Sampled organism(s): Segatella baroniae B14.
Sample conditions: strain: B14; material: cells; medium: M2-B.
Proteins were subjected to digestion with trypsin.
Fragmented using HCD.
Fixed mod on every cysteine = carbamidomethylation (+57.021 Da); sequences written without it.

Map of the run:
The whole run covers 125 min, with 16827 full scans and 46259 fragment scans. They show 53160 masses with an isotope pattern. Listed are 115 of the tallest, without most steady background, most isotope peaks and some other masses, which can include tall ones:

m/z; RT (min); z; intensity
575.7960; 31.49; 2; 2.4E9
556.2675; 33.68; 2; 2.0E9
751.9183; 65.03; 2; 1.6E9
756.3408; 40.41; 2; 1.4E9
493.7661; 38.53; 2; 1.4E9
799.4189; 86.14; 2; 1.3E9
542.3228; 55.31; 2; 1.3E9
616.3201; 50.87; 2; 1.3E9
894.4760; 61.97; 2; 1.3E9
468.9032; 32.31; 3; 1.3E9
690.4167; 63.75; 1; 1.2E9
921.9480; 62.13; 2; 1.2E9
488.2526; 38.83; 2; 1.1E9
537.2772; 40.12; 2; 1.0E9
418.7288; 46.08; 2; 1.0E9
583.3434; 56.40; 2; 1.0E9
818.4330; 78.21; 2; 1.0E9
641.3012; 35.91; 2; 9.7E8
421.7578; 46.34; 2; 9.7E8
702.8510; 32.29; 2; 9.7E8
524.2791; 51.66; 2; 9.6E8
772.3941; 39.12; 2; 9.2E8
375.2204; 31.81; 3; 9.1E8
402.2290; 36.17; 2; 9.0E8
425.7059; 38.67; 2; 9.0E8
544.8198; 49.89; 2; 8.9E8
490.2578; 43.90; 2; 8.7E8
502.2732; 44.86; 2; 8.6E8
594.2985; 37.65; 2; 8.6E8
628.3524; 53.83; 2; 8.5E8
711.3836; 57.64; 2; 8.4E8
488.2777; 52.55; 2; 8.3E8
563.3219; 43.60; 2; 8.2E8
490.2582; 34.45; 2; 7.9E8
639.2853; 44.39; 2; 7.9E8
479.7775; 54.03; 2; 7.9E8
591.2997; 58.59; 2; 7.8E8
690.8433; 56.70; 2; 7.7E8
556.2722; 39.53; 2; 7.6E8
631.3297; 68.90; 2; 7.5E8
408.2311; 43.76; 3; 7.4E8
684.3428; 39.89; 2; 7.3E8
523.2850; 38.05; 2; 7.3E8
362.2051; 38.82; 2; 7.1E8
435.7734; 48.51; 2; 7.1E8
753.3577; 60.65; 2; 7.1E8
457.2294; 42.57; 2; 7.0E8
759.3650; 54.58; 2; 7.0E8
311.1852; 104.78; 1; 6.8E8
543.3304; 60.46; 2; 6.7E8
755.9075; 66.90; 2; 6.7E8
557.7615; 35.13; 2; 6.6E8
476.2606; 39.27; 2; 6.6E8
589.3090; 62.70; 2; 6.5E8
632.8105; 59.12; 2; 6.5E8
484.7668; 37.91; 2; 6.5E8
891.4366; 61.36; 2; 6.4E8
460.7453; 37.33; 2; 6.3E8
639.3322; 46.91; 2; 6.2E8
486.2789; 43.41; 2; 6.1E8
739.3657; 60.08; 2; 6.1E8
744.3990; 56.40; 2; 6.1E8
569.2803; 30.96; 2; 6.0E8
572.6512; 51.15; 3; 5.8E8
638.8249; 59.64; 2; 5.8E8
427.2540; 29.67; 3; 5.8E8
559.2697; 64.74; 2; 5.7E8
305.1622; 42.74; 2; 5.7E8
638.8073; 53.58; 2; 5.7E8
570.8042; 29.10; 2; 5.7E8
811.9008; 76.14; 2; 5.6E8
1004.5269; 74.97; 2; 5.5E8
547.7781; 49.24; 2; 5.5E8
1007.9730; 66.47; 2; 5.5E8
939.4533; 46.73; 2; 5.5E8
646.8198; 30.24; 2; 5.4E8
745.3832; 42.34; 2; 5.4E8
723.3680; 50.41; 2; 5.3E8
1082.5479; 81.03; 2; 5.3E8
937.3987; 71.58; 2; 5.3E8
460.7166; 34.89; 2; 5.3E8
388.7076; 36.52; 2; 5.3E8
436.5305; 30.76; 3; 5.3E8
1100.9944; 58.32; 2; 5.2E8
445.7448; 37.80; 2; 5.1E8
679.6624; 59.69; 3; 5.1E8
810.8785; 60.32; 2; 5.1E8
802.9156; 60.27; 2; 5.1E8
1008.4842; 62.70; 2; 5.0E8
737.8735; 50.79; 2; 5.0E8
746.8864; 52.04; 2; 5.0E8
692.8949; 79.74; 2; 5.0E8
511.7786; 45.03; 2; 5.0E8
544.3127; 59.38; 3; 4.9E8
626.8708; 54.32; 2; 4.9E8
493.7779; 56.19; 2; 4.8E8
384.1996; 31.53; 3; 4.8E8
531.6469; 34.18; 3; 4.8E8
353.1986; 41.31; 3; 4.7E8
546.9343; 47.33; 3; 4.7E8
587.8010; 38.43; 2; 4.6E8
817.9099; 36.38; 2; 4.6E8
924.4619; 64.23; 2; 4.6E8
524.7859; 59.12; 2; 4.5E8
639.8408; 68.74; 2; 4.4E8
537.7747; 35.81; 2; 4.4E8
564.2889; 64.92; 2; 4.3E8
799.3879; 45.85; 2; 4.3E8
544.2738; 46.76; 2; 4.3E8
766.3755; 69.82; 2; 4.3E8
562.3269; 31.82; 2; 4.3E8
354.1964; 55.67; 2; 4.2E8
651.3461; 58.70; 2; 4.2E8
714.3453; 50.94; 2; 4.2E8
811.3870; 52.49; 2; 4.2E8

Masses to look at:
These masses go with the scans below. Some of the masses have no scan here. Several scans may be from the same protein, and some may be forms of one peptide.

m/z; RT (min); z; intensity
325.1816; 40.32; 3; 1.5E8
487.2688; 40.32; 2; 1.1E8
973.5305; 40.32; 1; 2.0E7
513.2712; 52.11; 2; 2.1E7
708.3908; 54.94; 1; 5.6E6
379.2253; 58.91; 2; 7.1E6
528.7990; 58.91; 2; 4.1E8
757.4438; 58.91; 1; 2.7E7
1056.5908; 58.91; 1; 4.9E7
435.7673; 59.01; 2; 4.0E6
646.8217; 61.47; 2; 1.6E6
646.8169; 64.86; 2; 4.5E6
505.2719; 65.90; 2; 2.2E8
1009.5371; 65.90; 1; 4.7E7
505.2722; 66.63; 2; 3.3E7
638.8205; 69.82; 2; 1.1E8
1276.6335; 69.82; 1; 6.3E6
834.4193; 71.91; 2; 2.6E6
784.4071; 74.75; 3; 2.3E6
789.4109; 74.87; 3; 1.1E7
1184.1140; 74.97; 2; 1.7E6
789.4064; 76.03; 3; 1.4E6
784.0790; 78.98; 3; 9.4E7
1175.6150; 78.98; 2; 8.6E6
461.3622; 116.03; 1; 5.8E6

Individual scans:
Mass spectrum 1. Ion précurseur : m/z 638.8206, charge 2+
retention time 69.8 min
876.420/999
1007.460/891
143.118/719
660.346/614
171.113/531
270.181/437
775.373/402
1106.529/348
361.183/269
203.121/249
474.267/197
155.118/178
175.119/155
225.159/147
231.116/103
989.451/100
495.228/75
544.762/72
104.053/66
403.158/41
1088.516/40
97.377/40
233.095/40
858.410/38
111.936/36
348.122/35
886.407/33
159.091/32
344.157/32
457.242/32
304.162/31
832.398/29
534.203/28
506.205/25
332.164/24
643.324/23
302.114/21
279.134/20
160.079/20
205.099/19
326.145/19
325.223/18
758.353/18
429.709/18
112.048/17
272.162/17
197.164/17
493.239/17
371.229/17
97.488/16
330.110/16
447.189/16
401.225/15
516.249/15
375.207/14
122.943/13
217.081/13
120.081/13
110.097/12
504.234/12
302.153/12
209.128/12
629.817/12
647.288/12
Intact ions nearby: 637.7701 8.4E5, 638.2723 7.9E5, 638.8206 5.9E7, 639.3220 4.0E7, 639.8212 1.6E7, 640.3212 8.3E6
Peak identities:
175.119 → y1+ +R
304.162 → y2+ +E
361.183 → y3+ +G
474.267 → y4+ +I
660.346 → y5+ +W
775.373 → y6+ +D
876.420 → y7+ +T
1007.460 → y8+ +M
504.234 → y8++
1106.529 → y9+ +V
171.113 → b2+ +GI
270.181 → b3+ +V
401.225 → b4+ +M
344.157 → y3-NH3+
457.242 → y4-NH3+
643.324 → y5-NH3+
758.353 → y6-NH3+
858.410 → y7-H2O+
429.709 → y7-H2O++
989.451 → y8-H2O+
495.228 → y8-H2O++
1088.516 → y9-H2O+
544.762 → y9-H2O++
143.118 → a2+
629.817 → parent-H2O++
203.121 → internal-VM-CO
205.099 → internal-MT-CO
217.081 → internal-TD
231.116 → internal-VM
233.095 → internal-MT
302.114 → internal-DW
330.110 → internal-MTD-H2O
332.164 → internal-VMT
348.122 → internal-MTD
403.158 → internal-TDW
447.189 → internal-VMTD
534.203 → internal-MTDW
104.053 → M immonium
159.091 → W immonium
Putative IDs:
1) GIVMTDWIGER - 0.99
Protein: Exo-1,4-beta glucosidase (PBR_0352, D8DY03, Segatella baroniae)

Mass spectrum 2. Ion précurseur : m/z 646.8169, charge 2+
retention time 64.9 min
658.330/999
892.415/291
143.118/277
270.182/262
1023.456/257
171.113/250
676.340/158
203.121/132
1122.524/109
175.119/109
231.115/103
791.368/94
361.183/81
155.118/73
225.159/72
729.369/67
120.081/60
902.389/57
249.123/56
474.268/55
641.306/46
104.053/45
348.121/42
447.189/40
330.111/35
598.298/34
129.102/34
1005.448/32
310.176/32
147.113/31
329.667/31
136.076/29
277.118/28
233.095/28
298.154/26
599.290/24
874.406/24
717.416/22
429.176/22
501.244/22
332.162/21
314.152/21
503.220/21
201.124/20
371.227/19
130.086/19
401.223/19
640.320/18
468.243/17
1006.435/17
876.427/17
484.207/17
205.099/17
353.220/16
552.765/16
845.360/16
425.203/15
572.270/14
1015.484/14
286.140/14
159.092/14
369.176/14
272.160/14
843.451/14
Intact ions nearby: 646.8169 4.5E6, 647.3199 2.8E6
Compared with scan 1, the neutral mass is about 15.99 Da heavier. Recurring here: that scan's b2+, b3+, b4+, y1+, y3+ and y4+. Shifted by that mass: that scan's y5+ to 676.340, y6+ to 791.368, y7+ to 892.415, y8+ to 1023.456, y9+ to 1122.524.
Peak identities:
175.119 → y1+ +R
361.183 → y3+ +GE
474.268 → y4+ +I
676.340 → y5+ +W[+15.9949]
791.368 → y6+ +D
892.415 → y7+ +T
1023.456 → y8+ +M
1122.524 → y9+ +V
171.113 → b2+ +GI
270.182 → b3+ +V
401.223 → b4+ +M
658.330 → y5-H2O+
329.667 → y5-H2O++
874.406 → y7-H2O+
1005.448 → y8-H2O+
1006.435 → y8-NH3+
552.765 → y9-H2O++
599.290 → b6-H2O+
143.118 → a2+
203.121 → internal-VM-CO
205.099 → internal-MT-CO
231.115 → internal-VM
233.095 → internal-MT
314.152 → internal-VMT-H2O
330.111 → internal-MTD-H2O
332.162 → internal-VMT
348.121 → internal-MTD
447.189 → internal-VMTD
104.053 → M immonium
159.092 → W immonium
Putative IDs:
1) GIVMTDW[+15.9949]IGER - 0.99
Protein: Exo-1,4-beta glucosidase (PBR_0352, D8DY03, Segatella baroniae)

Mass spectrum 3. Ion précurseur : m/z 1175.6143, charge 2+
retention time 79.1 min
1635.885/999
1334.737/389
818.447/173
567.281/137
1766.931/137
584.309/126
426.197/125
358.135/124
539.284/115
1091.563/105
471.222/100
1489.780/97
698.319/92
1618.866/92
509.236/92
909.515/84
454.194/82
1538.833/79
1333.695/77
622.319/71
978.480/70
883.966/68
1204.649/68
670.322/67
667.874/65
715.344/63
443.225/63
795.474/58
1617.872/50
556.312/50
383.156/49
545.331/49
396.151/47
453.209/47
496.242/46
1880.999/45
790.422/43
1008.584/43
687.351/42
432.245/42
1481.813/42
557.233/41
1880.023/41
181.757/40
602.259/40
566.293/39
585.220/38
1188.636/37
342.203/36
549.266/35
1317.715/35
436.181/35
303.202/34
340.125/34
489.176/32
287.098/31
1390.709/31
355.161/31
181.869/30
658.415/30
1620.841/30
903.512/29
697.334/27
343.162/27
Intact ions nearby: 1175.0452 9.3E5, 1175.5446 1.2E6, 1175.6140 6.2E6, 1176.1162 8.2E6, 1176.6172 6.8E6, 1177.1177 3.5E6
Peak identities:
303.202 → y3+ +GVK
432.245 → y4+ +E
545.331 → y5+ +I
658.415 → y6+ +I
795.474 → y7+ +H
909.515 → y8+ +N
1008.584 → y9+ +V
1334.737 → y12+ +PTQ
667.874 → y12++
1481.813 → y13+ +F
1538.833 → y14+ +G
1635.885 → y15+ +P
818.447 → y15++
1766.931 → y16+ +M
883.966 → y16++
1880.023 → y17+ +L
358.135 → b4+
471.222 → b5+ +L
584.309 → b6+ +L
715.344 → b7+ +M
1317.715 → y12-NH3+
1617.872 → y15-H2O+
1618.866 → y15-NH3+
340.125 → b4-H2O+
453.209 → b5-H2O+
454.194 → b5-NH3+
566.293 → b6-H2O+
567.281 → b6-NH3+
697.334 → b7-H2O+
698.319 → b7-NH3+
443.225 → a5+
556.312 → a6+
687.351 → a7+
287.098 → internal-GND
342.203 → internal-DLL
343.162 → internal-NDL
Putative IDs:
1) AGNDLLMPGFPTQVNHIIEGVK - 0.99
Protein: Exo-1,4-beta glucosidase (PBR_0352, D8DY03, Segatella baroniae)

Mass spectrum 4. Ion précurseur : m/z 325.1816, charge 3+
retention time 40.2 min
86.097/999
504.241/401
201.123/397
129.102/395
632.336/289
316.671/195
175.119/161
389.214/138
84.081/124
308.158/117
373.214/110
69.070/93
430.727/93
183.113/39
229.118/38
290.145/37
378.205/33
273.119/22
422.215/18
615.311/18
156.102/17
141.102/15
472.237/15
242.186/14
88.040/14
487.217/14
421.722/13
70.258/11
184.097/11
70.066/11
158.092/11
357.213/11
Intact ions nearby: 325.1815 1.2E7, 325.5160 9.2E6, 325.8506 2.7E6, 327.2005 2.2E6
Peak identities:
175.119 → y1+ +R
290.145 → y2+ +D
389.214 → y3+ +V
504.241 → y4+ +D
632.336 → y5+ +K
316.671 → y5++
373.214 → y6++ +I
430.727 → y7++ +D
229.118 → b2+ +ID
158.092 → y1-NH3+
273.119 → y2-NH3+
487.217 → y4-NH3+
615.311 → y5-NH3+
308.158 → y5-NH3++
421.722 → y7-H2O++
422.215 → y7-NH3++
201.123 → a2+
242.186 → internal-IK
357.213 → internal-DIK
472.237 → internal-DIKD
84.081 → K-NH3 immonium
86.097 → L/I immonium
88.040 → D immonium
Putative IDs:
1) IDIKDVDR - 0.99
Protein: Exo-1,4-beta glucosidase (PBR_0352, D8DY03, Segatella baroniae)

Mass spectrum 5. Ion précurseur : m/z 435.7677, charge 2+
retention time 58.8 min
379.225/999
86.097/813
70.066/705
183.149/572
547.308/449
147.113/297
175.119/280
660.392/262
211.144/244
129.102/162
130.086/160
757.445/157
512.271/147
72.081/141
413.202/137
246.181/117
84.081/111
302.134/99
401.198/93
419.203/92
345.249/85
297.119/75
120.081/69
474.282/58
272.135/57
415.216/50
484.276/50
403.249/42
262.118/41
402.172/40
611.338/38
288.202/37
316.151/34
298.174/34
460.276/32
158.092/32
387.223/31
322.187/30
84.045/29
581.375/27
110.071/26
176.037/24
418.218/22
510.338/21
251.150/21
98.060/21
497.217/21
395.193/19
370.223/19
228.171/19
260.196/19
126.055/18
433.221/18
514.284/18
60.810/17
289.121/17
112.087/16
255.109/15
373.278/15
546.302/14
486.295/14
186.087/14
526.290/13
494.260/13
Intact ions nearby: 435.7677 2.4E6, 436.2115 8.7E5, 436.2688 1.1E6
Peak identities:
147.113 → y1+ +K
246.181 → y2+ +V
345.249 → y3+ +V
460.276 → y4+ +D
547.308 → y5+ +S
660.392 → y6+ +I
757.445 → y7+ +P
379.225 → y7++
211.144 → b2+ +LP
526.290 → b5+ +ISD
129.102 → y1-H2O+
130.086 → y1-NH3+
228.171 → y2-H2O+
322.187 → y6-NH3++
370.223 → y7-H2O++
183.149 → a2+
298.174 → internal-PIS
302.134 → internal-SDV
316.151 → internal-ISD
413.202 → internal-PISD
415.216 → internal-ISDV
512.271 → internal-PISDV
611.338 → internal-PISDVV
70.066 → P immonium
72.081 → V immonium
84.081 → K-NH3 immonium
86.097 → L/I immonium
Putative IDs:
1) LPISDVVK - 0.99
Protein: Exo-1,4-beta glucosidase (PBR_0352, D8DY03, Segatella baroniae)

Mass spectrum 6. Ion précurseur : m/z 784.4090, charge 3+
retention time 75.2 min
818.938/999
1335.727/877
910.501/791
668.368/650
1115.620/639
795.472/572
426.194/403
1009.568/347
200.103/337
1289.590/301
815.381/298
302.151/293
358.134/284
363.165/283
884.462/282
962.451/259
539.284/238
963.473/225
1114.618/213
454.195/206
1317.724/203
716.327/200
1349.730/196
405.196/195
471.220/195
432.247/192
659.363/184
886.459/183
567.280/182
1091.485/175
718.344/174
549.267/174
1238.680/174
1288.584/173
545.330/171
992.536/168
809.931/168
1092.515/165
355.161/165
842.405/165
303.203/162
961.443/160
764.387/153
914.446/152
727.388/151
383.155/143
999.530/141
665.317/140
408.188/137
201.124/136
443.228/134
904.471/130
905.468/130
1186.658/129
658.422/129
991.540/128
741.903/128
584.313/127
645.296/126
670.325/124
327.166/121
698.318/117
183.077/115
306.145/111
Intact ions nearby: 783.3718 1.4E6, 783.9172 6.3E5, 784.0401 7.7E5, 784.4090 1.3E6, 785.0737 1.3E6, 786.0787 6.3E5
Compared with scan 3, this peptide measures about 0.99 Da heavier. Shared peaks include that scan's b4+, b5+, y3+, y4+, y5+ and y7+. Moved by the same mass, divided by the ion's charge: scan 3's y8+ to 910.501, y9+ to 1009.568, y12+ to 1335.727, y12++ to 668.368, y15++ to 818.938.
Peak identities:
303.203 → y3+ +GVK
432.247 → y4+ +E
545.330 → y5+ +I
795.472 → y7+ +HI
910.501 → y8+ +N[+0.9840]
1009.568 → y9+ +V
1238.680 → y11+ +TQ
1335.727 → y12+ +P
668.368 → y12++
741.903 → y13++ +F
818.938 → y15++ +PG
884.462 → y16++ +M
358.134 → b4+
471.220 → b5+ +L
992.536 → y9-NH3+
1317.724 → y12-H2O+
659.363 → y12-H2O++
809.931 → y15-H2O++
454.195 → b5-NH3+
567.280 → b6-NH3+
698.318 → b7-NH3+
443.228 → a5+
302.151 → internal-PGF
327.166 → internal-PTQ
Putative IDs:
1) AGNDLLMPGFPTQVN[+0.9840]HIIEGVK - 0.99
Protein: Exo-1,4-beta glucosidase (PBR_0352, D8DY03, Segatella baroniae)

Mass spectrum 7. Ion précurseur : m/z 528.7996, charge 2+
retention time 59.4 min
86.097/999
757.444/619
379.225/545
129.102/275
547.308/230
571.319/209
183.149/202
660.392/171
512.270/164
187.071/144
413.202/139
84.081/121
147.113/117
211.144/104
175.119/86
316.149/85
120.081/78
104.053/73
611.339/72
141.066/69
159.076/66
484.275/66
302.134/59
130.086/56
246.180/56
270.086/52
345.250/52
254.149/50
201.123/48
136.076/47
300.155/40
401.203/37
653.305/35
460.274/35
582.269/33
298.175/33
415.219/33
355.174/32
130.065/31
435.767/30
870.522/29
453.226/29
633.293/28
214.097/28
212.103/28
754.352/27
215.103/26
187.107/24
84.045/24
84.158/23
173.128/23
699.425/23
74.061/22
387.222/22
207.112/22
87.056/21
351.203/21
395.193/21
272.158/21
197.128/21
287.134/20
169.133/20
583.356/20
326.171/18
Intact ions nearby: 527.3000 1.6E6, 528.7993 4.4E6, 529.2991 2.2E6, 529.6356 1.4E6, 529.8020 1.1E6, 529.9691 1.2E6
Relative to scan 5, this peptide measures about 186.06 Da heavier. Shared peaks include scan 5's y1+, y2+, y3+, y4+, y5+, y6+, y7+ and y7++.
Peak identities:
147.113 → y1+ +K
246.180 → y2+ +V
345.250 → y3+ +V
460.274 → y4+ +D
547.308 → y5+ +S
660.392 → y6+ +I
757.444 → y7+ +P
379.225 → y7++
870.522 → y8+ +L
435.767 → y8++
187.071 → b2+ +AD
300.155 → b3+ +L
129.102 → y1-H2O+
130.086 → y1-NH3+
484.275 → y9-H2O++
159.076 → a2+
272.158 → a3+
173.128 → internal-IS-CO
183.149 → internal-LP-CO
187.107 → internal-DV-CO
201.123 → internal-IS
211.144 → internal-LP
215.103 → internal-DV
298.175 → internal-PIS
302.134 → internal-SDV
316.149 → internal-ISD
326.171 → internal-DLP
401.203 → internal-SDVV
413.202 → internal-PISD
415.219 → internal-ISDV
512.270 → internal-PISDV
611.339 → internal-PISDVV
84.081 → K-NH3 immonium
86.097 → L/I immonium
Putative IDs:
1) ADLPISDVVK - 0.99
Protein: Exo-1,4-beta glucosidase (PBR_0352, D8DY03, Segatella baroniae)
Likely also present: MNKPVEMTAEMFR/3 at m/z 528.58, with y1+ 175.119, y3+ 453.226, y4+ 582.269, y5+ 653.305, y6+ 754.352

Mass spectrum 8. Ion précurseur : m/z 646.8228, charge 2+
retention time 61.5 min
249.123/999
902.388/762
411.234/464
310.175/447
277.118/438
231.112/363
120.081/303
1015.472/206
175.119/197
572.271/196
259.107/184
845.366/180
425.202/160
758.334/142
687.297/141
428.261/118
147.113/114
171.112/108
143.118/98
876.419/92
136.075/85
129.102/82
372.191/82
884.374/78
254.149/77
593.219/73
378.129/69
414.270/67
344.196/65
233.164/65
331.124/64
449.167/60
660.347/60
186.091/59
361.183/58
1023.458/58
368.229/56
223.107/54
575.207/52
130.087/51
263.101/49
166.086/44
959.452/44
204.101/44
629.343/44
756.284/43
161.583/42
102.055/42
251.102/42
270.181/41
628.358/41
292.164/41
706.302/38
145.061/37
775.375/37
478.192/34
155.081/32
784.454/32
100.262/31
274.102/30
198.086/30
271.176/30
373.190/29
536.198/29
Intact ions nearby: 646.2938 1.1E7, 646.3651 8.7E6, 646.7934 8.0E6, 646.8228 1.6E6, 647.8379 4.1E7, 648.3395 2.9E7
The same precursor as scan 2, but 3 min earlier. A modification may sit on another residue here, which would move the fragments between the two sites. Shared peaks include that scan's b2+, b3+, y1+, y3+ and y8+.
Peak identities:
175.119 → y1+ +R
361.183 → y3+ +GE
660.347 → y5+ +WI
775.375 → y6+ +D
876.419 → y7+ +T
1023.458 → y8+ +M[+15.9949]
171.112 → b2+ +GI
270.181 → b3+ +V
959.452 → y8-CH4SO+
143.118 → a2+
102.055 → E immonium
Putative IDs:
1) GIVM[+15.9949]TDWIGER - 0.90
Protein: Exo-1,4-beta glucosidase (PBR_0352, D8DY03, Segatella baroniae)
Likely also present: EFIGSADFDYK/2 at m/z 646.29, with y1+ 147.113, b2+ 277.118, y2+ 310.175, y3+ 425.202, y4+ 572.271, y5+ 687.297, y6+ 758.334, y7+ 845.366, y8+ 902.388, y9+ 1015.472

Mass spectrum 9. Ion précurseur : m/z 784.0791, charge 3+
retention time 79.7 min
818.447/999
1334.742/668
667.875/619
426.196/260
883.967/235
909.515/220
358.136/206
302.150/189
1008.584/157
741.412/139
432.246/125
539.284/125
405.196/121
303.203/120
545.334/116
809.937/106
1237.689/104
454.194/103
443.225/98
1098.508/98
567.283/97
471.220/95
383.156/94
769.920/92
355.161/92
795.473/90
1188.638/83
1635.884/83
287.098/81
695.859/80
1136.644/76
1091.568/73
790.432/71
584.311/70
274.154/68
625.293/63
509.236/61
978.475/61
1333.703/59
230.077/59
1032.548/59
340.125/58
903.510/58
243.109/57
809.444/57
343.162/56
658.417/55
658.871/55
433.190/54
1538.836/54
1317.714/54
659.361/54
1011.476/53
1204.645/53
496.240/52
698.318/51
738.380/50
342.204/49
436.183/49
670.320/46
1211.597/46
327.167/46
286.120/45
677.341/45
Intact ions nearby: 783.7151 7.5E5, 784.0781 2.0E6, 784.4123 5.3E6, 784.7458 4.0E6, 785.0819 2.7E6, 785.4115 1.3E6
The same neutral mass as scan 3, in a different charge state. Recurring here: that scan's y8+, y9+, y12+, y12++, y14+, y15+, y15++ and y16++.
Peak identities:
303.203 → y3+ +GVK
432.246 → y4+ +E
545.334 → y5+ +I
658.417 → y6+ +I
795.473 → y7+ +H
909.515 → y8+ +N
1008.584 → y9+ +V
1136.644 → y10+ +Q
1237.689 → y11+ +T
1334.742 → y12+ +P
667.875 → y12++
741.412 → y13++ +F
1538.836 → y14+ +G
769.920 → y14++
1635.884 → y15+ +P
818.447 → y15++
883.967 → y16++ +M
243.109 → b3+ +AGN
358.136 → b4+ +D
471.220 → b5+ +L
1317.714 → y12-NH3+
658.871 → y12-H2O++
659.361 → y12-NH3++
809.444 → y15-H2O++
809.937 → y15-NH3++
340.125 → b4-H2O+
454.194 → b5-NH3+
567.283 → b6-NH3+
698.318 → b7-NH3+
443.225 → a5+
230.077 → internal-ND
286.120 → internal-MPG
287.098 → internal-GND
302.150 → internal-PGF
327.167 → internal-PTQ
342.204 → internal-DLL
343.162 → internal-NDL
433.190 → internal-MPGF
677.341 → internal-PTQVNH
Putative IDs:
1) AGNDLLMPGFPTQVNHIIEGVK - 0.99
Protein: Exo-1,4-beta glucosidase (PBR_0352, D8DY03, Segatella baroniae)

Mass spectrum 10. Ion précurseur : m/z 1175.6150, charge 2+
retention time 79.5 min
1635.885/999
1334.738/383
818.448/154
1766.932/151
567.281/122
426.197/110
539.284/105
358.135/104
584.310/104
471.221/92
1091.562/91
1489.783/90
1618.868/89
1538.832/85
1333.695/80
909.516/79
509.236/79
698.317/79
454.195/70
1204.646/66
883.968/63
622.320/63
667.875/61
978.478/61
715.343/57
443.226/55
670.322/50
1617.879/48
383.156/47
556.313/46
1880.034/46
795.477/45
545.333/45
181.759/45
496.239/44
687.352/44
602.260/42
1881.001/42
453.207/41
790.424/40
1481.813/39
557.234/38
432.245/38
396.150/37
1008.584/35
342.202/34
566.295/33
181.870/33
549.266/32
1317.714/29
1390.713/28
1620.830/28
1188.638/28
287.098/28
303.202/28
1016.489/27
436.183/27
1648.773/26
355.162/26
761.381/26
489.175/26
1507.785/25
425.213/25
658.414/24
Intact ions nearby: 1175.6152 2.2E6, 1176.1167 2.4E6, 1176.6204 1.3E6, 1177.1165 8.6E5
Same neutral mass as scan 9, at another charge and at about the same time. The peaks in common include that scan's y8+, y9+, y12+, y12++, y14+, y15+, y15++ and y16++.
Peak identities:
303.202 → y3+ +GVK
432.245 → y4+ +E
545.333 → y5+ +I
658.414 → y6+ +I
795.477 → y7+ +H
909.516 → y8+ +N
1008.584 → y9+ +V
1334.738 → y12+ +PTQ
667.875 → y12++
1481.813 → y13+ +F
1538.832 → y14+ +G
1635.885 → y15+ +P
818.448 → y15++
1766.932 → y16+ +M
883.968 → y16++
1880.034 → y17+ +L
358.135 → b4+
471.221 → b5+ +L
584.310 → b6+ +L
715.343 → b7+ +M
1016.489 → b10+ +PGF
1317.714 → y12-NH3+
1617.879 → y15-H2O+
1618.868 → y15-NH3+
453.207 → b5-H2O+
454.195 → b5-NH3+
566.295 → b6-H2O+
567.281 → b6-NH3+
698.317 → b7-NH3+
443.226 → a5+
556.313 → a6+
687.352 → a7+
287.098 → internal-GND
342.202 → internal-DLL
Putative IDs:
1) AGNDLLMPGFPTQVNHIIEGVK - 0.99
Protein: Exo-1,4-beta glucosidase (PBR_0352, D8DY03, Segatella baroniae)

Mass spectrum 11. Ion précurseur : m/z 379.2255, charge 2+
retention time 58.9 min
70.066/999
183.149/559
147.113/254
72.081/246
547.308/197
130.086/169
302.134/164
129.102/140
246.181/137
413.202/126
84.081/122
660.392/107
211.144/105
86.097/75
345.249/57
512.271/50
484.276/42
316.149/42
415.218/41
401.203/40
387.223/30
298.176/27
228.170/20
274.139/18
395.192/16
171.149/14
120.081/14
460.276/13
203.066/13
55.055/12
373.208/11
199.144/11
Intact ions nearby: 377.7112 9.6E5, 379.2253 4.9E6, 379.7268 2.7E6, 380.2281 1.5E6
Against scan 5, the neutral mass is about 113.08 Da lighter. Shared peaks include scan 5's y1+, y2+, y3+, y4+, y5+ and y6+. Shifted by that mass: that scan's b5+ to 413.202 (b4+ here).
Peak identities:
147.113 → y1+ +K
246.181 → y2+ +V
345.249 → y3+ +V
460.276 → y4+ +D
547.308 → y5+ +S
660.392 → y6+ +I
211.144 → b2+ +PI
298.176 → b3+ +S
413.202 → b4+ +D
512.271 → b5+ +V
129.102 → y1-H2O+
130.086 → y1-NH3+
228.170 → y2-H2O+
395.192 → b4-H2O+
183.149 → a2+
484.276 → a5+
171.149 → internal-VV-CO
199.144 → internal-VV
203.066 → internal-SD
302.134 → internal-SDV
316.149 → internal-ISD
401.203 → internal-SDVV
415.218 → internal-ISDV
70.066 → P immonium
72.081 → V immonium
84.081 → K-NH3 immonium
86.097 → L/I immonium
Putative IDs:
1) PISDVVK - 0.99
Protein: Exo-1,4-beta glucosidase (PBR_0352, D8DY03, Segatella baroniae)

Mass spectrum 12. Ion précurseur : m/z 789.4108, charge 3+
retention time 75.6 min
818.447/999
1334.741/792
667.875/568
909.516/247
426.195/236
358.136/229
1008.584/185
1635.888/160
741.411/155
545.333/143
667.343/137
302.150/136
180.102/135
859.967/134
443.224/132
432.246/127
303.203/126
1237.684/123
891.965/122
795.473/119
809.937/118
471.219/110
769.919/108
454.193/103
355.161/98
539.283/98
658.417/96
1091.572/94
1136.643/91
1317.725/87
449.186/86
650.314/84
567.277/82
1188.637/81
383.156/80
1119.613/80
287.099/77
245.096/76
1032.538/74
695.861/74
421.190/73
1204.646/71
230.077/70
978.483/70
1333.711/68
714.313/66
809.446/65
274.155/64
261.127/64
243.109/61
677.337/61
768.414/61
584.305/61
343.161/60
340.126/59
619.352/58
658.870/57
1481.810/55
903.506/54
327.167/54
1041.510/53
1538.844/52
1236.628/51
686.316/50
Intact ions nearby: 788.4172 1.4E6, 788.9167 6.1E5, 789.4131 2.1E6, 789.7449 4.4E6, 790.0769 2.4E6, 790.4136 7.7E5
Relative to scan 9, this peptide measures about 16.00 Da heavier. The peaks in common include scan 9's y11+, y12+, y12++, y13++, y14+, y14++, y15+ and y15++. Shifted by that mass, divided by the ion's charge: scan 9's y16++ to 891.965.
Peak identities:
303.203 → y3+ +GVK
432.246 → y4+ +E
545.333 → y5+ +I
658.417 → y6+ +I
795.473 → y7+ +H
909.516 → y8+ +N
1008.584 → y9+ +V
1136.643 → y10+ +Q
1237.684 → y11+ +T
619.352 → y11++
1334.741 → y12+ +P
667.875 → y12++
1481.810 → y13+ +F
741.411 → y13++
1538.844 → y14+ +G
769.919 → y14++
1635.888 → y15+ +P
818.447 → y15++
891.965 → y16++ +M[+15.9949]
243.109 → b3+ +AGN
358.136 → b4+ +D
471.219 → b5+ +L
584.305 → b6+ +L
1119.613 → y10-NH3+
1317.725 → y12-NH3+
658.870 → y12-H2O++
809.446 → y15-H2O++
809.937 → y15-NH3++
859.967 → y16-CH4SO++
340.126 → b4-H2O+
454.193 → b5-NH3+
567.277 → b6-NH3+
667.343 → b7-CH4SO+
714.313 → b7-NH3+
443.224 → a5+
230.077 → internal-ND
245.096 → internal-M[+15.9949]P
261.127 → internal-LM[+15.9949]
287.099 → internal-GND
302.150 → internal-PGF
327.167 → internal-PTQ
343.161 → internal-NDL
449.186 → internal-M[+15.9949]PGF
677.337 → internal-PTQVNH
Putative IDs:
1) AGNDLLM[+15.9949]PGFPTQVNHIIEGVK - 0.99
Protein: Exo-1,4-beta glucosidase (PBR_0352, D8DY03, Segatella baroniae)

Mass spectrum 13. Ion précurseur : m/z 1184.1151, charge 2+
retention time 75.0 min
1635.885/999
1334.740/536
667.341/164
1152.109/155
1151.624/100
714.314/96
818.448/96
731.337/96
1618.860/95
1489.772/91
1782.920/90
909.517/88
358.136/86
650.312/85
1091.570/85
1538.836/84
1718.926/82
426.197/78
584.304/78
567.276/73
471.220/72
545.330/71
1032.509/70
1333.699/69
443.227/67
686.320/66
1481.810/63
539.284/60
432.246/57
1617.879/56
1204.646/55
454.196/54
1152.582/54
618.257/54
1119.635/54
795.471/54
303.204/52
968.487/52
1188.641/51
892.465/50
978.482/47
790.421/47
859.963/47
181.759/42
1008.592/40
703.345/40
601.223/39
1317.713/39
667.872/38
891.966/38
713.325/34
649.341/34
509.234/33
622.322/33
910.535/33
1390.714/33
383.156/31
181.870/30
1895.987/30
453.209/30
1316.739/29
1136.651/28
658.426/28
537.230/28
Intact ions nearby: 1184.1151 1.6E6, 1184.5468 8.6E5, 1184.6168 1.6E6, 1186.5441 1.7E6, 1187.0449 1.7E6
Peak identities:
303.204 → y3+ +GVK
432.246 → y4+ +E
545.330 → y5+ +I
795.471 → y7+ +HI
909.517 → y8+ +N
1008.592 → y9+ +V
1136.651 → y10+ +Q
1334.740 → y12+ +PT
667.872 → y12++
1481.810 → y13+ +F
1538.836 → y14+ +G
1635.885 → y15+ +P
818.448 → y15++
1782.920 → y16+ +M[+15.9949]
891.966 → y16++
1895.987 → y17+ +L
358.136 → b4+
471.220 → b5+ +L
584.304 → b6+ +L
731.337 → b7+ +M[+15.9949]
1032.509 → b19++
1316.739 → y12-H2O+
1317.713 → y12-NH3+
1617.879 → y15-H2O+
1618.860 → y15-NH3+
1718.926 → y16-CH4SO+
859.963 → y16-CH4SO++
453.209 → b5-H2O+
454.196 → b5-NH3+
567.276 → b6-NH3+
667.341 → b7-CH4SO+
713.325 → b7-H2O+
714.314 → b7-NH3+
968.487 → b10-CH4SO+
443.227 → a5+
703.345 → a7+
892.465 → y16++ iso1
Putative IDs:
1) AGNDLLM[+15.9949]PGFPTQVNHIIEGVK at M+1 - 0.99
Protein: Exo-1,4-beta glucosidase (PBR_0352, D8DY03, Segatella baroniae)

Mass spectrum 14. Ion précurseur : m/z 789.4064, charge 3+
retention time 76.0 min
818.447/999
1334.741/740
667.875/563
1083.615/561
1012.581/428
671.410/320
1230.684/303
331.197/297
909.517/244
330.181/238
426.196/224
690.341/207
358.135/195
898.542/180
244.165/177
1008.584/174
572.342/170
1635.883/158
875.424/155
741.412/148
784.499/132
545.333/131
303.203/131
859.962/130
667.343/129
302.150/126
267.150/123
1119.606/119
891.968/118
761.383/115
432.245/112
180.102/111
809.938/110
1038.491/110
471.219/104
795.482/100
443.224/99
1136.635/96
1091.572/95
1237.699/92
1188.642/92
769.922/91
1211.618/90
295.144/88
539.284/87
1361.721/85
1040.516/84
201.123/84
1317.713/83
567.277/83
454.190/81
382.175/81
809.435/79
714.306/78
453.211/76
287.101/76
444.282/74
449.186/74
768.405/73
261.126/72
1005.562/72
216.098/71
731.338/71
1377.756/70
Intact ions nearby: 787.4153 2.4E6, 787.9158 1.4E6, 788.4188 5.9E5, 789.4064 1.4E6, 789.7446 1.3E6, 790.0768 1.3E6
The same precursor as scan 12 and at about the same time. The peaks in common include that scan's y11+, y12+, y12++, y13++, y14++, y15+, y15++ and y16++.
Peak identities:
303.203 → y3+ +GVK
432.245 → y4+ +E
545.333 → y5+ +I
795.482 → y7+ +HI
909.517 → y8+ +N
1008.584 → y9+ +V
1136.635 → y10+ +Q
1237.699 → y11+ +T
1334.741 → y12+ +P
667.875 → y12++
741.412 → y13++ +F
769.922 → y14++ +G
1635.883 → y15+ +P
818.447 → y15++
891.968 → y16++ +M[+15.9949]
358.135 → b4+
471.219 → b5+ +L
731.338 → b7+ +LM[+15.9949]
1119.606 → y10-NH3+
1317.713 → y12-NH3+
809.435 → y15-H2O++
809.938 → y15-NH3++
859.962 → y16-CH4SO++
453.211 → b5-H2O+
454.190 → b5-NH3+
567.277 → b6-NH3+
667.343 → b7-CH4SO+
714.306 → b7-NH3+
443.224 → a5+
261.126 → internal-LM[+15.9949]
287.101 → internal-GND
302.150 → internal-PGF
449.186 → internal-M[+15.9949]PGF
Putative IDs:
1) AGNDLLM[+15.9949]PGFPTQVNHIIEGVK - 0.99
Protein: Exo-1,4-beta glucosidase (PBR_0352, D8DY03, Segatella baroniae)

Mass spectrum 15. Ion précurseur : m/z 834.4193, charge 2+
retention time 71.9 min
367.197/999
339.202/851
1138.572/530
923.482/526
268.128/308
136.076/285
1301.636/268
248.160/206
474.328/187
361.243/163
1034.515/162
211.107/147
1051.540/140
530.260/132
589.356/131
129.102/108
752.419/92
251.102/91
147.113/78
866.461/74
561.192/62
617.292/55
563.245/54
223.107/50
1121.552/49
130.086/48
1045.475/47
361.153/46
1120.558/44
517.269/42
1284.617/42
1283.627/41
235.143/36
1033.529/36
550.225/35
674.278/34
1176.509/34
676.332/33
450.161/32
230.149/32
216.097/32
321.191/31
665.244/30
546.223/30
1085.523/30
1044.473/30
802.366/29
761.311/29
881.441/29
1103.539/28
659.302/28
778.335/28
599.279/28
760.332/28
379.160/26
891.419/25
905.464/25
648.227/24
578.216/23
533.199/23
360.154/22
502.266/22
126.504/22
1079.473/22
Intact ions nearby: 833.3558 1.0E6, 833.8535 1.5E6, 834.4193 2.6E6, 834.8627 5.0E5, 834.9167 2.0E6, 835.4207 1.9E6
Peak identities:
147.113 → y1+ +K
248.160 → y2+ +T
361.243 → y3+ +L
474.328 → y4+ +L
589.356 → y5+ +D
752.419 → y6+ +Y
866.461 → y7+ +N
923.482 → y8+ +G
1051.540 → y9+ +Q
1138.572 → y10+ +S
1301.636 → y11+ +Y
211.107 → b2+ +IN[-17.0265]
268.128 → b3+ +G
367.197 → b4+ +V
530.260 → b5+ +Y
617.292 → b6+ +S
802.366 → b8+ +QG
1079.473 → b10+ +NY
129.102 → y1-H2O+
130.086 → y1-NH3+
230.149 → y2-H2O+
905.464 → y8-H2O+
1033.529 → y9-H2O+
1034.515 → y9-NH3+
517.269 → y9-H2O++
1120.558 → y10-H2O+
1121.552 → y10-NH3+
1283.627 → y11-H2O+
1284.617 → y11-NH3+
251.102 → b3-NH3+
599.279 → b6-H2O+
339.202 → a4+
502.266 → a5+
216.097 → internal-SQ
379.160 → internal-YSQ
450.161 → internal-GNYD
136.076 → Y immonium
Putative IDs:
1) IN[-17.0265]GVYSQGNYDLLTK - 0.75
2) something unlisted - 0.25
Protein: Exo-1,4-beta glucosidase (PBR_0352, D8DY03, Segatella baroniae), if the peptide is right

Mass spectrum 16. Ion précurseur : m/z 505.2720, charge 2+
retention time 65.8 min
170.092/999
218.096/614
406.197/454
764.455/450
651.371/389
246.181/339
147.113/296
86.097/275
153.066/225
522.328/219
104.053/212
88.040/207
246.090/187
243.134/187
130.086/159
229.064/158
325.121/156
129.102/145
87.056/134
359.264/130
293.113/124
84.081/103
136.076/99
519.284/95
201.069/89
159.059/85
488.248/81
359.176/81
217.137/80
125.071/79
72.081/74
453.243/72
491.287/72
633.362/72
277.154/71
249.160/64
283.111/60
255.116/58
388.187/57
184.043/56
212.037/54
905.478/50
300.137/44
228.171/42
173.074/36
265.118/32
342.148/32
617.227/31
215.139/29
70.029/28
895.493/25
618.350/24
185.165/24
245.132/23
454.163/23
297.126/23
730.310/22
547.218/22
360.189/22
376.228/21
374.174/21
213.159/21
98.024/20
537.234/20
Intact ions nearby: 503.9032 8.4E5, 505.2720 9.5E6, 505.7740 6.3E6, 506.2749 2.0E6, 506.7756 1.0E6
Peak identities:
147.113 → y1+ +K
246.181 → y2+ +V
359.264 → y3+ +I
522.328 → y4+ +Y
651.371 → y5+ +E
764.455 → y6+ +L
895.493 → y7+ +M
246.090 → b2+ +NM
359.176 → b3+ +L
129.102 → y1-H2O+
130.086 → y1-NH3+
228.171 → y2-H2O+
633.362 → y5-H2O+
229.064 → b2-NH3+
342.148 → b3-NH3+
87.056 → a1+
218.096 → a2+
185.165 → internal-IV-CO
213.159 → internal-IV
215.139 → internal-LE-CO
217.137 → internal-ML-CO
243.134 → internal-LE
245.132 → internal-ML
249.160 → internal-YI-CO
265.118 → internal-EY-CO
277.154 → internal-YI
293.113 → internal-EY
374.174 → internal-MLE
388.187 → internal-LEY-H2O
406.197 → internal-LEY
519.284 → internal-LEYI
537.234 → internal-MLEY
72.081 → V immonium
84.081 → K-NH3 immonium
86.097 → L/I immonium
104.053 → M immonium
136.076 → Y immonium
Putative IDs:
1) NMLEYIVK - 0.99
Protein: Exo-1,4-beta glucosidase (PBR_0352, D8DY03, Segatella baroniae)

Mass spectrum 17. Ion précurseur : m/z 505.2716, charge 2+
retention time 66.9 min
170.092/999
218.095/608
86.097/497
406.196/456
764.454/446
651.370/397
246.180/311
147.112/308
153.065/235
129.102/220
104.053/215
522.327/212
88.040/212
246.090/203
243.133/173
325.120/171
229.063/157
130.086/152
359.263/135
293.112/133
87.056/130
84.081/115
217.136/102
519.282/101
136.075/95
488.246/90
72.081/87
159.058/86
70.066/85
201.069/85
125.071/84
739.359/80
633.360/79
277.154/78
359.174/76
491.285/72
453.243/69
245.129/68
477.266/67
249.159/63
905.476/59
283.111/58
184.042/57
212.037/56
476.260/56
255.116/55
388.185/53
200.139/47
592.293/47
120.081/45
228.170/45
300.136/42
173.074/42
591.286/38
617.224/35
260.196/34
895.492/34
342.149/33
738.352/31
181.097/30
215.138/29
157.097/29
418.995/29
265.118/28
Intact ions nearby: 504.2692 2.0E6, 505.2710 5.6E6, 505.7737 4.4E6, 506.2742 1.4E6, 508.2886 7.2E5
Same precursor as scan 16. Recurring here: scan 16's b3+, y1+, y2+, y3+, y4+, y5+, y6+ and y7+.
Peak identities:
147.112 → y1+ +K
246.180 → y2+ +V
359.263 → y3+ +I
522.327 → y4+ +Y
651.370 → y5+ +E
764.454 → y6+ +L
895.492 → y7+ +M
246.090 → b2+ +NM
359.174 → b3+ +L
129.102 → y1-H2O+
130.086 → y1-NH3+
228.170 → y2-H2O+
633.360 → y5-H2O+
229.063 → b2-NH3+
342.149 → b3-NH3+
87.056 → a1+
218.095 → a2+
215.138 → internal-LE-CO
243.133 → internal-LE
249.159 → internal-YI-CO
265.118 → internal-EY-CO
277.154 → internal-YI
293.112 → internal-EY
388.185 → internal-LEY-H2O
406.196 → internal-LEY
519.282 → internal-LEYI
72.081 → V immonium
84.081 → K-NH3 immonium
86.097 → L/I immonium
104.053 → M immonium
136.075 → Y immonium
Putative IDs:
1) NMLEYIVK - 0.99
Protein: Exo-1,4-beta glucosidase (PBR_0352, D8DY03, Segatella baroniae)

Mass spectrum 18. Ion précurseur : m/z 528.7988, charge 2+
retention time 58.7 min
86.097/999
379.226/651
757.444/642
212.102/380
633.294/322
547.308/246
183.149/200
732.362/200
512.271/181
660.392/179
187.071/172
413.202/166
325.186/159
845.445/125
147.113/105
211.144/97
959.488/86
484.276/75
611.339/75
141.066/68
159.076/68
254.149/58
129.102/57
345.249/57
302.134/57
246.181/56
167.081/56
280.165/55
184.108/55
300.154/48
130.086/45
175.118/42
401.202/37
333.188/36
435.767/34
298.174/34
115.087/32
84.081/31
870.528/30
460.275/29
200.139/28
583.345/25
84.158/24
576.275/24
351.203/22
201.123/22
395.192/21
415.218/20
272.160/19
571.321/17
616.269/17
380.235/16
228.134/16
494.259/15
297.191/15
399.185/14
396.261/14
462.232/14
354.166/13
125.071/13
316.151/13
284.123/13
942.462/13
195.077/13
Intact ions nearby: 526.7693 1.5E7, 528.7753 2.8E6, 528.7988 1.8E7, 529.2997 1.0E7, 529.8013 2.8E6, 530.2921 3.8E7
The same precursor as scan 7. The peaks in common include that scan's y3+, y4+, y5+, y6+, y7+, y7++, y8+ and y8++.
Peak identities:
147.113 → y1+ +K
246.181 → y2+ +V
345.249 → y3+ +V
460.275 → y4+ +D
547.308 → y5+ +S
660.392 → y6+ +I
757.444 → y7+ +P
379.226 → y7++
870.528 → y8+ +L
435.767 → y8++
187.071 → b2+ +AD
300.154 → b3+ +L
129.102 → y1-H2O+
130.086 → y1-NH3+
484.276 → y9-H2O++
159.076 → a2+
272.160 → a3+
183.149 → internal-LP-CO
201.123 → internal-IS
211.144 → internal-LP
280.165 → internal-PIS-H2O
284.123 → internal-SDV-H2O
298.174 → internal-PIS
302.134 → internal-SDV
316.151 → internal-ISD
401.202 → internal-SDVV
413.202 → internal-PISD
415.218 → internal-ISDV
512.271 → internal-PISDV
611.339 → internal-PISDVV
84.081 → K-NH3 immonium
86.097 → L/I immonium
Putative IDs:
1) ADLPISDVVK - 0.99
Protein: Exo-1,4-beta glucosidase (PBR_0352, D8DY03, Segatella baroniae)

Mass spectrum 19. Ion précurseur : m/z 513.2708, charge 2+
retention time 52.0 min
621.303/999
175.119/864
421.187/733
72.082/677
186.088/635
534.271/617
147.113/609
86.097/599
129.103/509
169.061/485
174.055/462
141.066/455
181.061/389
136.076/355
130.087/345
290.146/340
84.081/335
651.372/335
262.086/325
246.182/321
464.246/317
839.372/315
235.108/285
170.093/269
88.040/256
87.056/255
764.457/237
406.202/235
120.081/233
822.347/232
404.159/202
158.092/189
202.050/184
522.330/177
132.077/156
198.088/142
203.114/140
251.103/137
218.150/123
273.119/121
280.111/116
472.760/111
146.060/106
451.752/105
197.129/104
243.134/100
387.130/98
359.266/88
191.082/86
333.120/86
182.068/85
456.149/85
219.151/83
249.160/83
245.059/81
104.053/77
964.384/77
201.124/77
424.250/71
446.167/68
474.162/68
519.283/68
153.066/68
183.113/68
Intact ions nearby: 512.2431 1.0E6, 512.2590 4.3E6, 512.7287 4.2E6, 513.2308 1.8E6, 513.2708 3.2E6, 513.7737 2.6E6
Relative to scan 16, this peptide measures about 16.00 Da heavier. Shared peaks include that scan's y1+, y2+, y3+, y4+, y5+ and y6+. Shifted by that mass: that scan's b2+ to 262.086.
Peak identities:
147.113 → y1+ +K
246.182 → y2+ +V
359.266 → y3+ +I
522.330 → y4+ +Y
651.372 → y5+ +E
764.457 → y6+ +L
262.086 → b2+ +NM[+15.9949]
129.103 → y1-H2O+
130.087 → y1-NH3+
198.088 → b2-CH4SO+
245.059 → b2-NH3+
87.056 → a1+
519.283 → internal-LEYI
72.082 → V immonium
84.081 → K-NH3 immonium
86.097 → L/I immonium
104.053 → M immonium
136.076 → Y immonium
Putative IDs:
1) NM[+15.9949]LEYIVK - 0.99
Protein: Exo-1,4-beta glucosidase (PBR_0352, D8DY03, Segatella baroniae)

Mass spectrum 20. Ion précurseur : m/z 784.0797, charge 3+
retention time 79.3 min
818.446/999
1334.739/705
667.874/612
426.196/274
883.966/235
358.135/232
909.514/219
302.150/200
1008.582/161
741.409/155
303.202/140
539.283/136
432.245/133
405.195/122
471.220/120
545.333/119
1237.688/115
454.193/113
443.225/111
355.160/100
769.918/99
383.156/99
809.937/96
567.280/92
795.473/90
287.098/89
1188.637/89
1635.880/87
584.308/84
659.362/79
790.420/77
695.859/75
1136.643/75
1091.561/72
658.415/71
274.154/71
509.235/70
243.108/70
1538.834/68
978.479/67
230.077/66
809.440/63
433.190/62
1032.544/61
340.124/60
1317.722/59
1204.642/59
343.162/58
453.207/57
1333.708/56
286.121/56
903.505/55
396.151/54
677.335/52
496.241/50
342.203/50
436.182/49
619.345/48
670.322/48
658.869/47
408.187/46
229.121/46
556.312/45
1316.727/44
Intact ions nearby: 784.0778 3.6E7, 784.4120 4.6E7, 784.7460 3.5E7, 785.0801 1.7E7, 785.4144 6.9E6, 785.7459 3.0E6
Same precursor as scan 9 and at about the same time. Shared peaks include scan 9's y12+, y12++, y13++, y14+, y14++, y15+, y15++ and y16++.
Peak identities:
303.202 → y3+ +GVK
432.245 → y4+ +E
545.333 → y5+ +I
658.415 → y6+ +I
795.473 → y7+ +H
909.514 → y8+ +N
1008.582 → y9+ +V
1136.643 → y10+ +Q
1237.688 → y11+ +T
619.345 → y11++
1334.739 → y12+ +P
667.874 → y12++
741.409 → y13++ +F
1538.834 → y14+ +G
769.918 → y14++
1635.880 → y15+ +P
818.446 → y15++
883.966 → y16++ +M
243.108 → b3+ +AGN
358.135 → b4+ +D
471.220 → b5+ +L
584.308 → b6+ +L
1316.727 → y12-H2O+
1317.722 → y12-NH3+
658.869 → y12-H2O++
659.362 → y12-NH3++
809.440 → y15-H2O++
809.937 → y15-NH3++
340.124 → b4-H2O+
453.207 → b5-H2O+
454.193 → b5-NH3+
567.280 → b6-NH3+
443.225 → a5+
556.312 → a6+
230.077 → internal-ND
286.121 → internal-MPG
287.098 → internal-GND
302.150 → internal-PGF
342.203 → internal-DLL
343.162 → internal-NDL
433.190 → internal-MPGF
677.335 → internal-PTQVNH
Putative IDs:
1) AGNDLLMPGFPTQVNHIIEGVK - 0.99
Protein: Exo-1,4-beta glucosidase (PBR_0352, D8DY03, Segatella baroniae)

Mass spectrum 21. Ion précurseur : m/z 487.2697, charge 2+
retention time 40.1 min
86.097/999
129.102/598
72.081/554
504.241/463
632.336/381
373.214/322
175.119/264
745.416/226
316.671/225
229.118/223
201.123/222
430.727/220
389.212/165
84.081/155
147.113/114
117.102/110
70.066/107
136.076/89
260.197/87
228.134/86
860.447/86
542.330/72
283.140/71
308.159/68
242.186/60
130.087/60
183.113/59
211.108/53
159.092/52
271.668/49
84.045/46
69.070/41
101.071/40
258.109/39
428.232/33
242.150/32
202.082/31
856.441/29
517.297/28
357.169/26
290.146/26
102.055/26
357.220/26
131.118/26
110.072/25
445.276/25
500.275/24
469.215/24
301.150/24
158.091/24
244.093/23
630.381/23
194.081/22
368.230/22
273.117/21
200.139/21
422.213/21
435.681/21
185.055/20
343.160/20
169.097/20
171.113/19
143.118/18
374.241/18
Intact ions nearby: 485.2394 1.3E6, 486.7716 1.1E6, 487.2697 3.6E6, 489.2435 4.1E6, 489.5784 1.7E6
The same neutral mass as scan 4, in a different charge state and at about the same time. Shared peaks include scan 4's y1+, y2+, y3+, y4+, y5+, y5++, y6++ and y7++.
Peak identities:
175.119 → y1+ +R
290.146 → y2+ +D
389.212 → y3+ +V
504.241 → y4+ +D
632.336 → y5+ +K
316.671 → y5++
745.416 → y6+ +I
373.214 → y6++
860.447 → y7+ +D
430.727 → y7++
229.118 → b2+ +ID
158.091 → y1-NH3+
273.117 → y2-NH3+
308.159 → y5-NH3++
422.213 → y7-NH3++
211.108 → b2-H2O+
201.123 → a2+
242.186 → internal-IK
72.081 → V immonium
84.081 → K-NH3 immonium
86.097 → L/I immonium
Putative IDs:
1) IDIKDVDR - 0.99
Protein: Exo-1,4-beta glucosidase (PBR_0352, D8DY03, Segatella baroniae)

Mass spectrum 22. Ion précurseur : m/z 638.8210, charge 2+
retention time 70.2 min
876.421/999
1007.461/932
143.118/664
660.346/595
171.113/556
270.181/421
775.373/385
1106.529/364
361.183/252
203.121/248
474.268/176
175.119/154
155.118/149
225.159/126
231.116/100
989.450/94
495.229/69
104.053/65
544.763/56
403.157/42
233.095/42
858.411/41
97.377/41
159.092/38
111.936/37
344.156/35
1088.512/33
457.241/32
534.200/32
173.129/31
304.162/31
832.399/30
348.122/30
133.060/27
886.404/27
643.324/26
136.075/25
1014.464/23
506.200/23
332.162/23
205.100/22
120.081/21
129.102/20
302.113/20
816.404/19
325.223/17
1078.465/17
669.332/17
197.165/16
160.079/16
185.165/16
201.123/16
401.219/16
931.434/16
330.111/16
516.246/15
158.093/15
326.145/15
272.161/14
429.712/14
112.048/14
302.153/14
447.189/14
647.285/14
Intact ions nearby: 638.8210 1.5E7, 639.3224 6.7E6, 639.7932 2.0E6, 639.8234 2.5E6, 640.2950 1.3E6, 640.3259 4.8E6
Same precursor as scan 1 and at about the same time. Shared peaks include scan 1's y2+, y3+, y4+, y5+, y6+, y7+, y8+ and y9+.
Peak identities:
175.119 → y1+ +R
304.162 → y2+ +E
361.183 → y3+ +G
474.268 → y4+ +I
660.346 → y5+ +W
775.373 → y6+ +D
876.421 → y7+ +T
1007.461 → y8+ +M
1106.529 → y9+ +V
171.113 → b2+ +GI
270.181 → b3+ +V
401.219 → b4+ +M
158.093 → y1-NH3+
344.156 → y3-NH3+
457.241 → y4-NH3+
643.324 → y5-NH3+
858.411 → y7-H2O+
429.712 → y7-H2O++
989.450 → y8-H2O+
495.229 → y8-H2O++
1088.512 → y9-H2O+
544.763 → y9-H2O++
143.118 → a2+
203.121 → internal-VM-CO
205.100 → internal-MT-CO
231.116 → internal-VM
233.095 → internal-MT
302.113 → internal-DW
330.111 → internal-MTD-H2O
332.162 → internal-VMT
348.122 → internal-MTD
447.189 → internal-VMTD
516.246 → internal-TDWI
534.200 → internal-MTDW
104.053 → M immonium
159.092 → W immonium
Putative IDs:
1) GIVMTDWIGER - 0.99
Protein: Exo-1,4-beta glucosidase (PBR_0352, D8DY03, Segatella baroniae)
Likely also present: TVM[+15.9949]DFAFFER/2 at m/z 639.79, with b2+ 201.123, y5+ 669.332, y6+ 816.404, y7+ 931.434, y8+ 1078.465

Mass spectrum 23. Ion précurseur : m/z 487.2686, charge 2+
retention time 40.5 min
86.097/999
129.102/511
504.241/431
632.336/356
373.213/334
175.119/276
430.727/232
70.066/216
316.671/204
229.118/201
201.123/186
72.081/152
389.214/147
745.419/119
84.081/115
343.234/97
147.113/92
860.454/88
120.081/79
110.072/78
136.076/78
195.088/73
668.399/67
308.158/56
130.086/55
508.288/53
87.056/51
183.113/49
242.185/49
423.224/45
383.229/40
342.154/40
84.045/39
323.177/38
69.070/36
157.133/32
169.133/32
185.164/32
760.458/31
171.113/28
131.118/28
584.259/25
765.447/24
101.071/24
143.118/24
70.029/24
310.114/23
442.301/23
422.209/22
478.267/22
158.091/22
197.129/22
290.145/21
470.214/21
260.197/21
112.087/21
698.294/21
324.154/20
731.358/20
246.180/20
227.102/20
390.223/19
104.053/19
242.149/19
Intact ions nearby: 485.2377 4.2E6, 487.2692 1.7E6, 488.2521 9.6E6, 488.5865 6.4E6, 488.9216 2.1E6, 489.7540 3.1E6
The same neutral mass as scan 4, at another charge and at about the same time. The peaks in common include that scan's y1+, y2+, y3+, y4+, y5+, y5++, y6++ and y7++.
Peak identities:
175.119 → y1+ +R
290.145 → y2+ +D
389.214 → y3+ +V
504.241 → y4+ +D
632.336 → y5+ +K
316.671 → y5++
745.419 → y6+ +I
373.213 → y6++
430.727 → y7++ +D
229.118 → b2+ +ID
158.091 → y1-NH3+
308.158 → y5-NH3++
422.209 → y7-NH3++
201.123 → a2+
478.267 → parent-H2O++
242.185 → internal-IK
72.081 → V immonium
84.081 → K-NH3 immonium
86.097 → L/I immonium
112.087 → R-NH3 immonium
Putative IDs:
1) IDIKDVDR - 0.99
Protein: Exo-1,4-beta glucosidase (PBR_0352, D8DY03, Segatella baroniae)
Likely also present: GHFQNNPPEVPVK/3 at m/z 488.25, with y1+ 147.113, b2+ 195.088, y2+ 246.180, b3+ 342.154, y3+ 343.234, y4+ 442.301, b4+ 470.214, b5+ 584.259, y6+ 668.399, b6+ 698.294, y7+ 765.447

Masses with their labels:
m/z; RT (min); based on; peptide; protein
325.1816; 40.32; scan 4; IDIKDVDR; Exo-1,4-beta glucosidase (D8DY03)
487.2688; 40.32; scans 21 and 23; IDIKDVDR; Exo-1,4-beta glucosidase (D8DY03)
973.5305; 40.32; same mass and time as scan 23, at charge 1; IDIKDVDR; Exo-1,4-beta glucosidase (D8DY03)
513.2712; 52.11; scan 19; NM[+15.9949]LEYIVK; Exo-1,4-beta glucosidase (D8DY03)
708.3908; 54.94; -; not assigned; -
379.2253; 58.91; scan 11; PISDVVK; Exo-1,4-beta glucosidase (D8DY03)
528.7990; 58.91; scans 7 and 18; ADLPISDVVK; Exo-1,4-beta glucosidase (D8DY03)
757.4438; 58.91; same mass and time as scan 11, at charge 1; PISDVVK; Exo-1,4-beta glucosidase (D8DY03)
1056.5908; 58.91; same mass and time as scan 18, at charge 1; ADLPISDVVK; Exo-1,4-beta glucosidase (D8DY03)
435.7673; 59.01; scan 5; LPISDVVK; Exo-1,4-beta glucosidase (D8DY03)
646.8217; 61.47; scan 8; GIVM[+15.9949]TDWIGER; Exo-1,4-beta glucosidase (D8DY03)
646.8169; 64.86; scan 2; GIVMTDW[+15.9949]IGER; Exo-1,4-beta glucosidase (D8DY03)
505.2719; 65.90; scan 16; NMLEYIVK; Exo-1,4-beta glucosidase (D8DY03)
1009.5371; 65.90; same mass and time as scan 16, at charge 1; NMLEYIVK; Exo-1,4-beta glucosidase (D8DY03)
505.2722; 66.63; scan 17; NMLEYIVK; Exo-1,4-beta glucosidase (D8DY03)
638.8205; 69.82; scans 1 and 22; GIVMTDWIGER; Exo-1,4-beta glucosidase (D8DY03)
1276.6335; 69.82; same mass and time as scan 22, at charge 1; GIVMTDWIGER; Exo-1,4-beta glucosidase (D8DY03)
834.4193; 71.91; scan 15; IN[-17.0265]GVYSQGNYDLLTK (uncertain); Exo-1,4-beta glucosidase (D8DY03), if the peptide is right
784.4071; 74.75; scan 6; AGNDLLMPGFPTQVN[+0.9840]HIIEGVK; Exo-1,4-beta glucosidase (D8DY03)
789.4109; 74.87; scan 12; AGNDLLM[+15.9949]PGFPTQVNHIIEGVK; Exo-1,4-beta glucosidase (D8DY03)
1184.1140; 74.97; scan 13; AGNDLLM[+15.9949]PGFPTQVNHIIEGVK at M+1; Exo-1,4-beta glucosidase (D8DY03)
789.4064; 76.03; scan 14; AGNDLLM[+15.9949]PGFPTQVNHIIEGVK; Exo-1,4-beta glucosidase (D8DY03)
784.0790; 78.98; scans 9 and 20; AGNDLLMPGFPTQVNHIIEGVK; Exo-1,4-beta glucosidase (D8DY03)
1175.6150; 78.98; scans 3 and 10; AGNDLLMPGFPTQVNHIIEGVK; Exo-1,4-beta glucosidase (D8DY03)
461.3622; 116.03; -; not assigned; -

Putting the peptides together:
- Scans 1, 2, 3, 4, 5, 6, 7, 8, 9, 10, 11, 12, 13, 14, 16, 17, 18, 19, 20, 21, 22 and 23: 7 peptides of Exo-1,4-beta glucosidase (PBR_0352, D8DY03, Segatella baroniae). These scans cover residues 269-311, 315-322 and 326-333 of its 785 residues. Scan 15 may belong here too.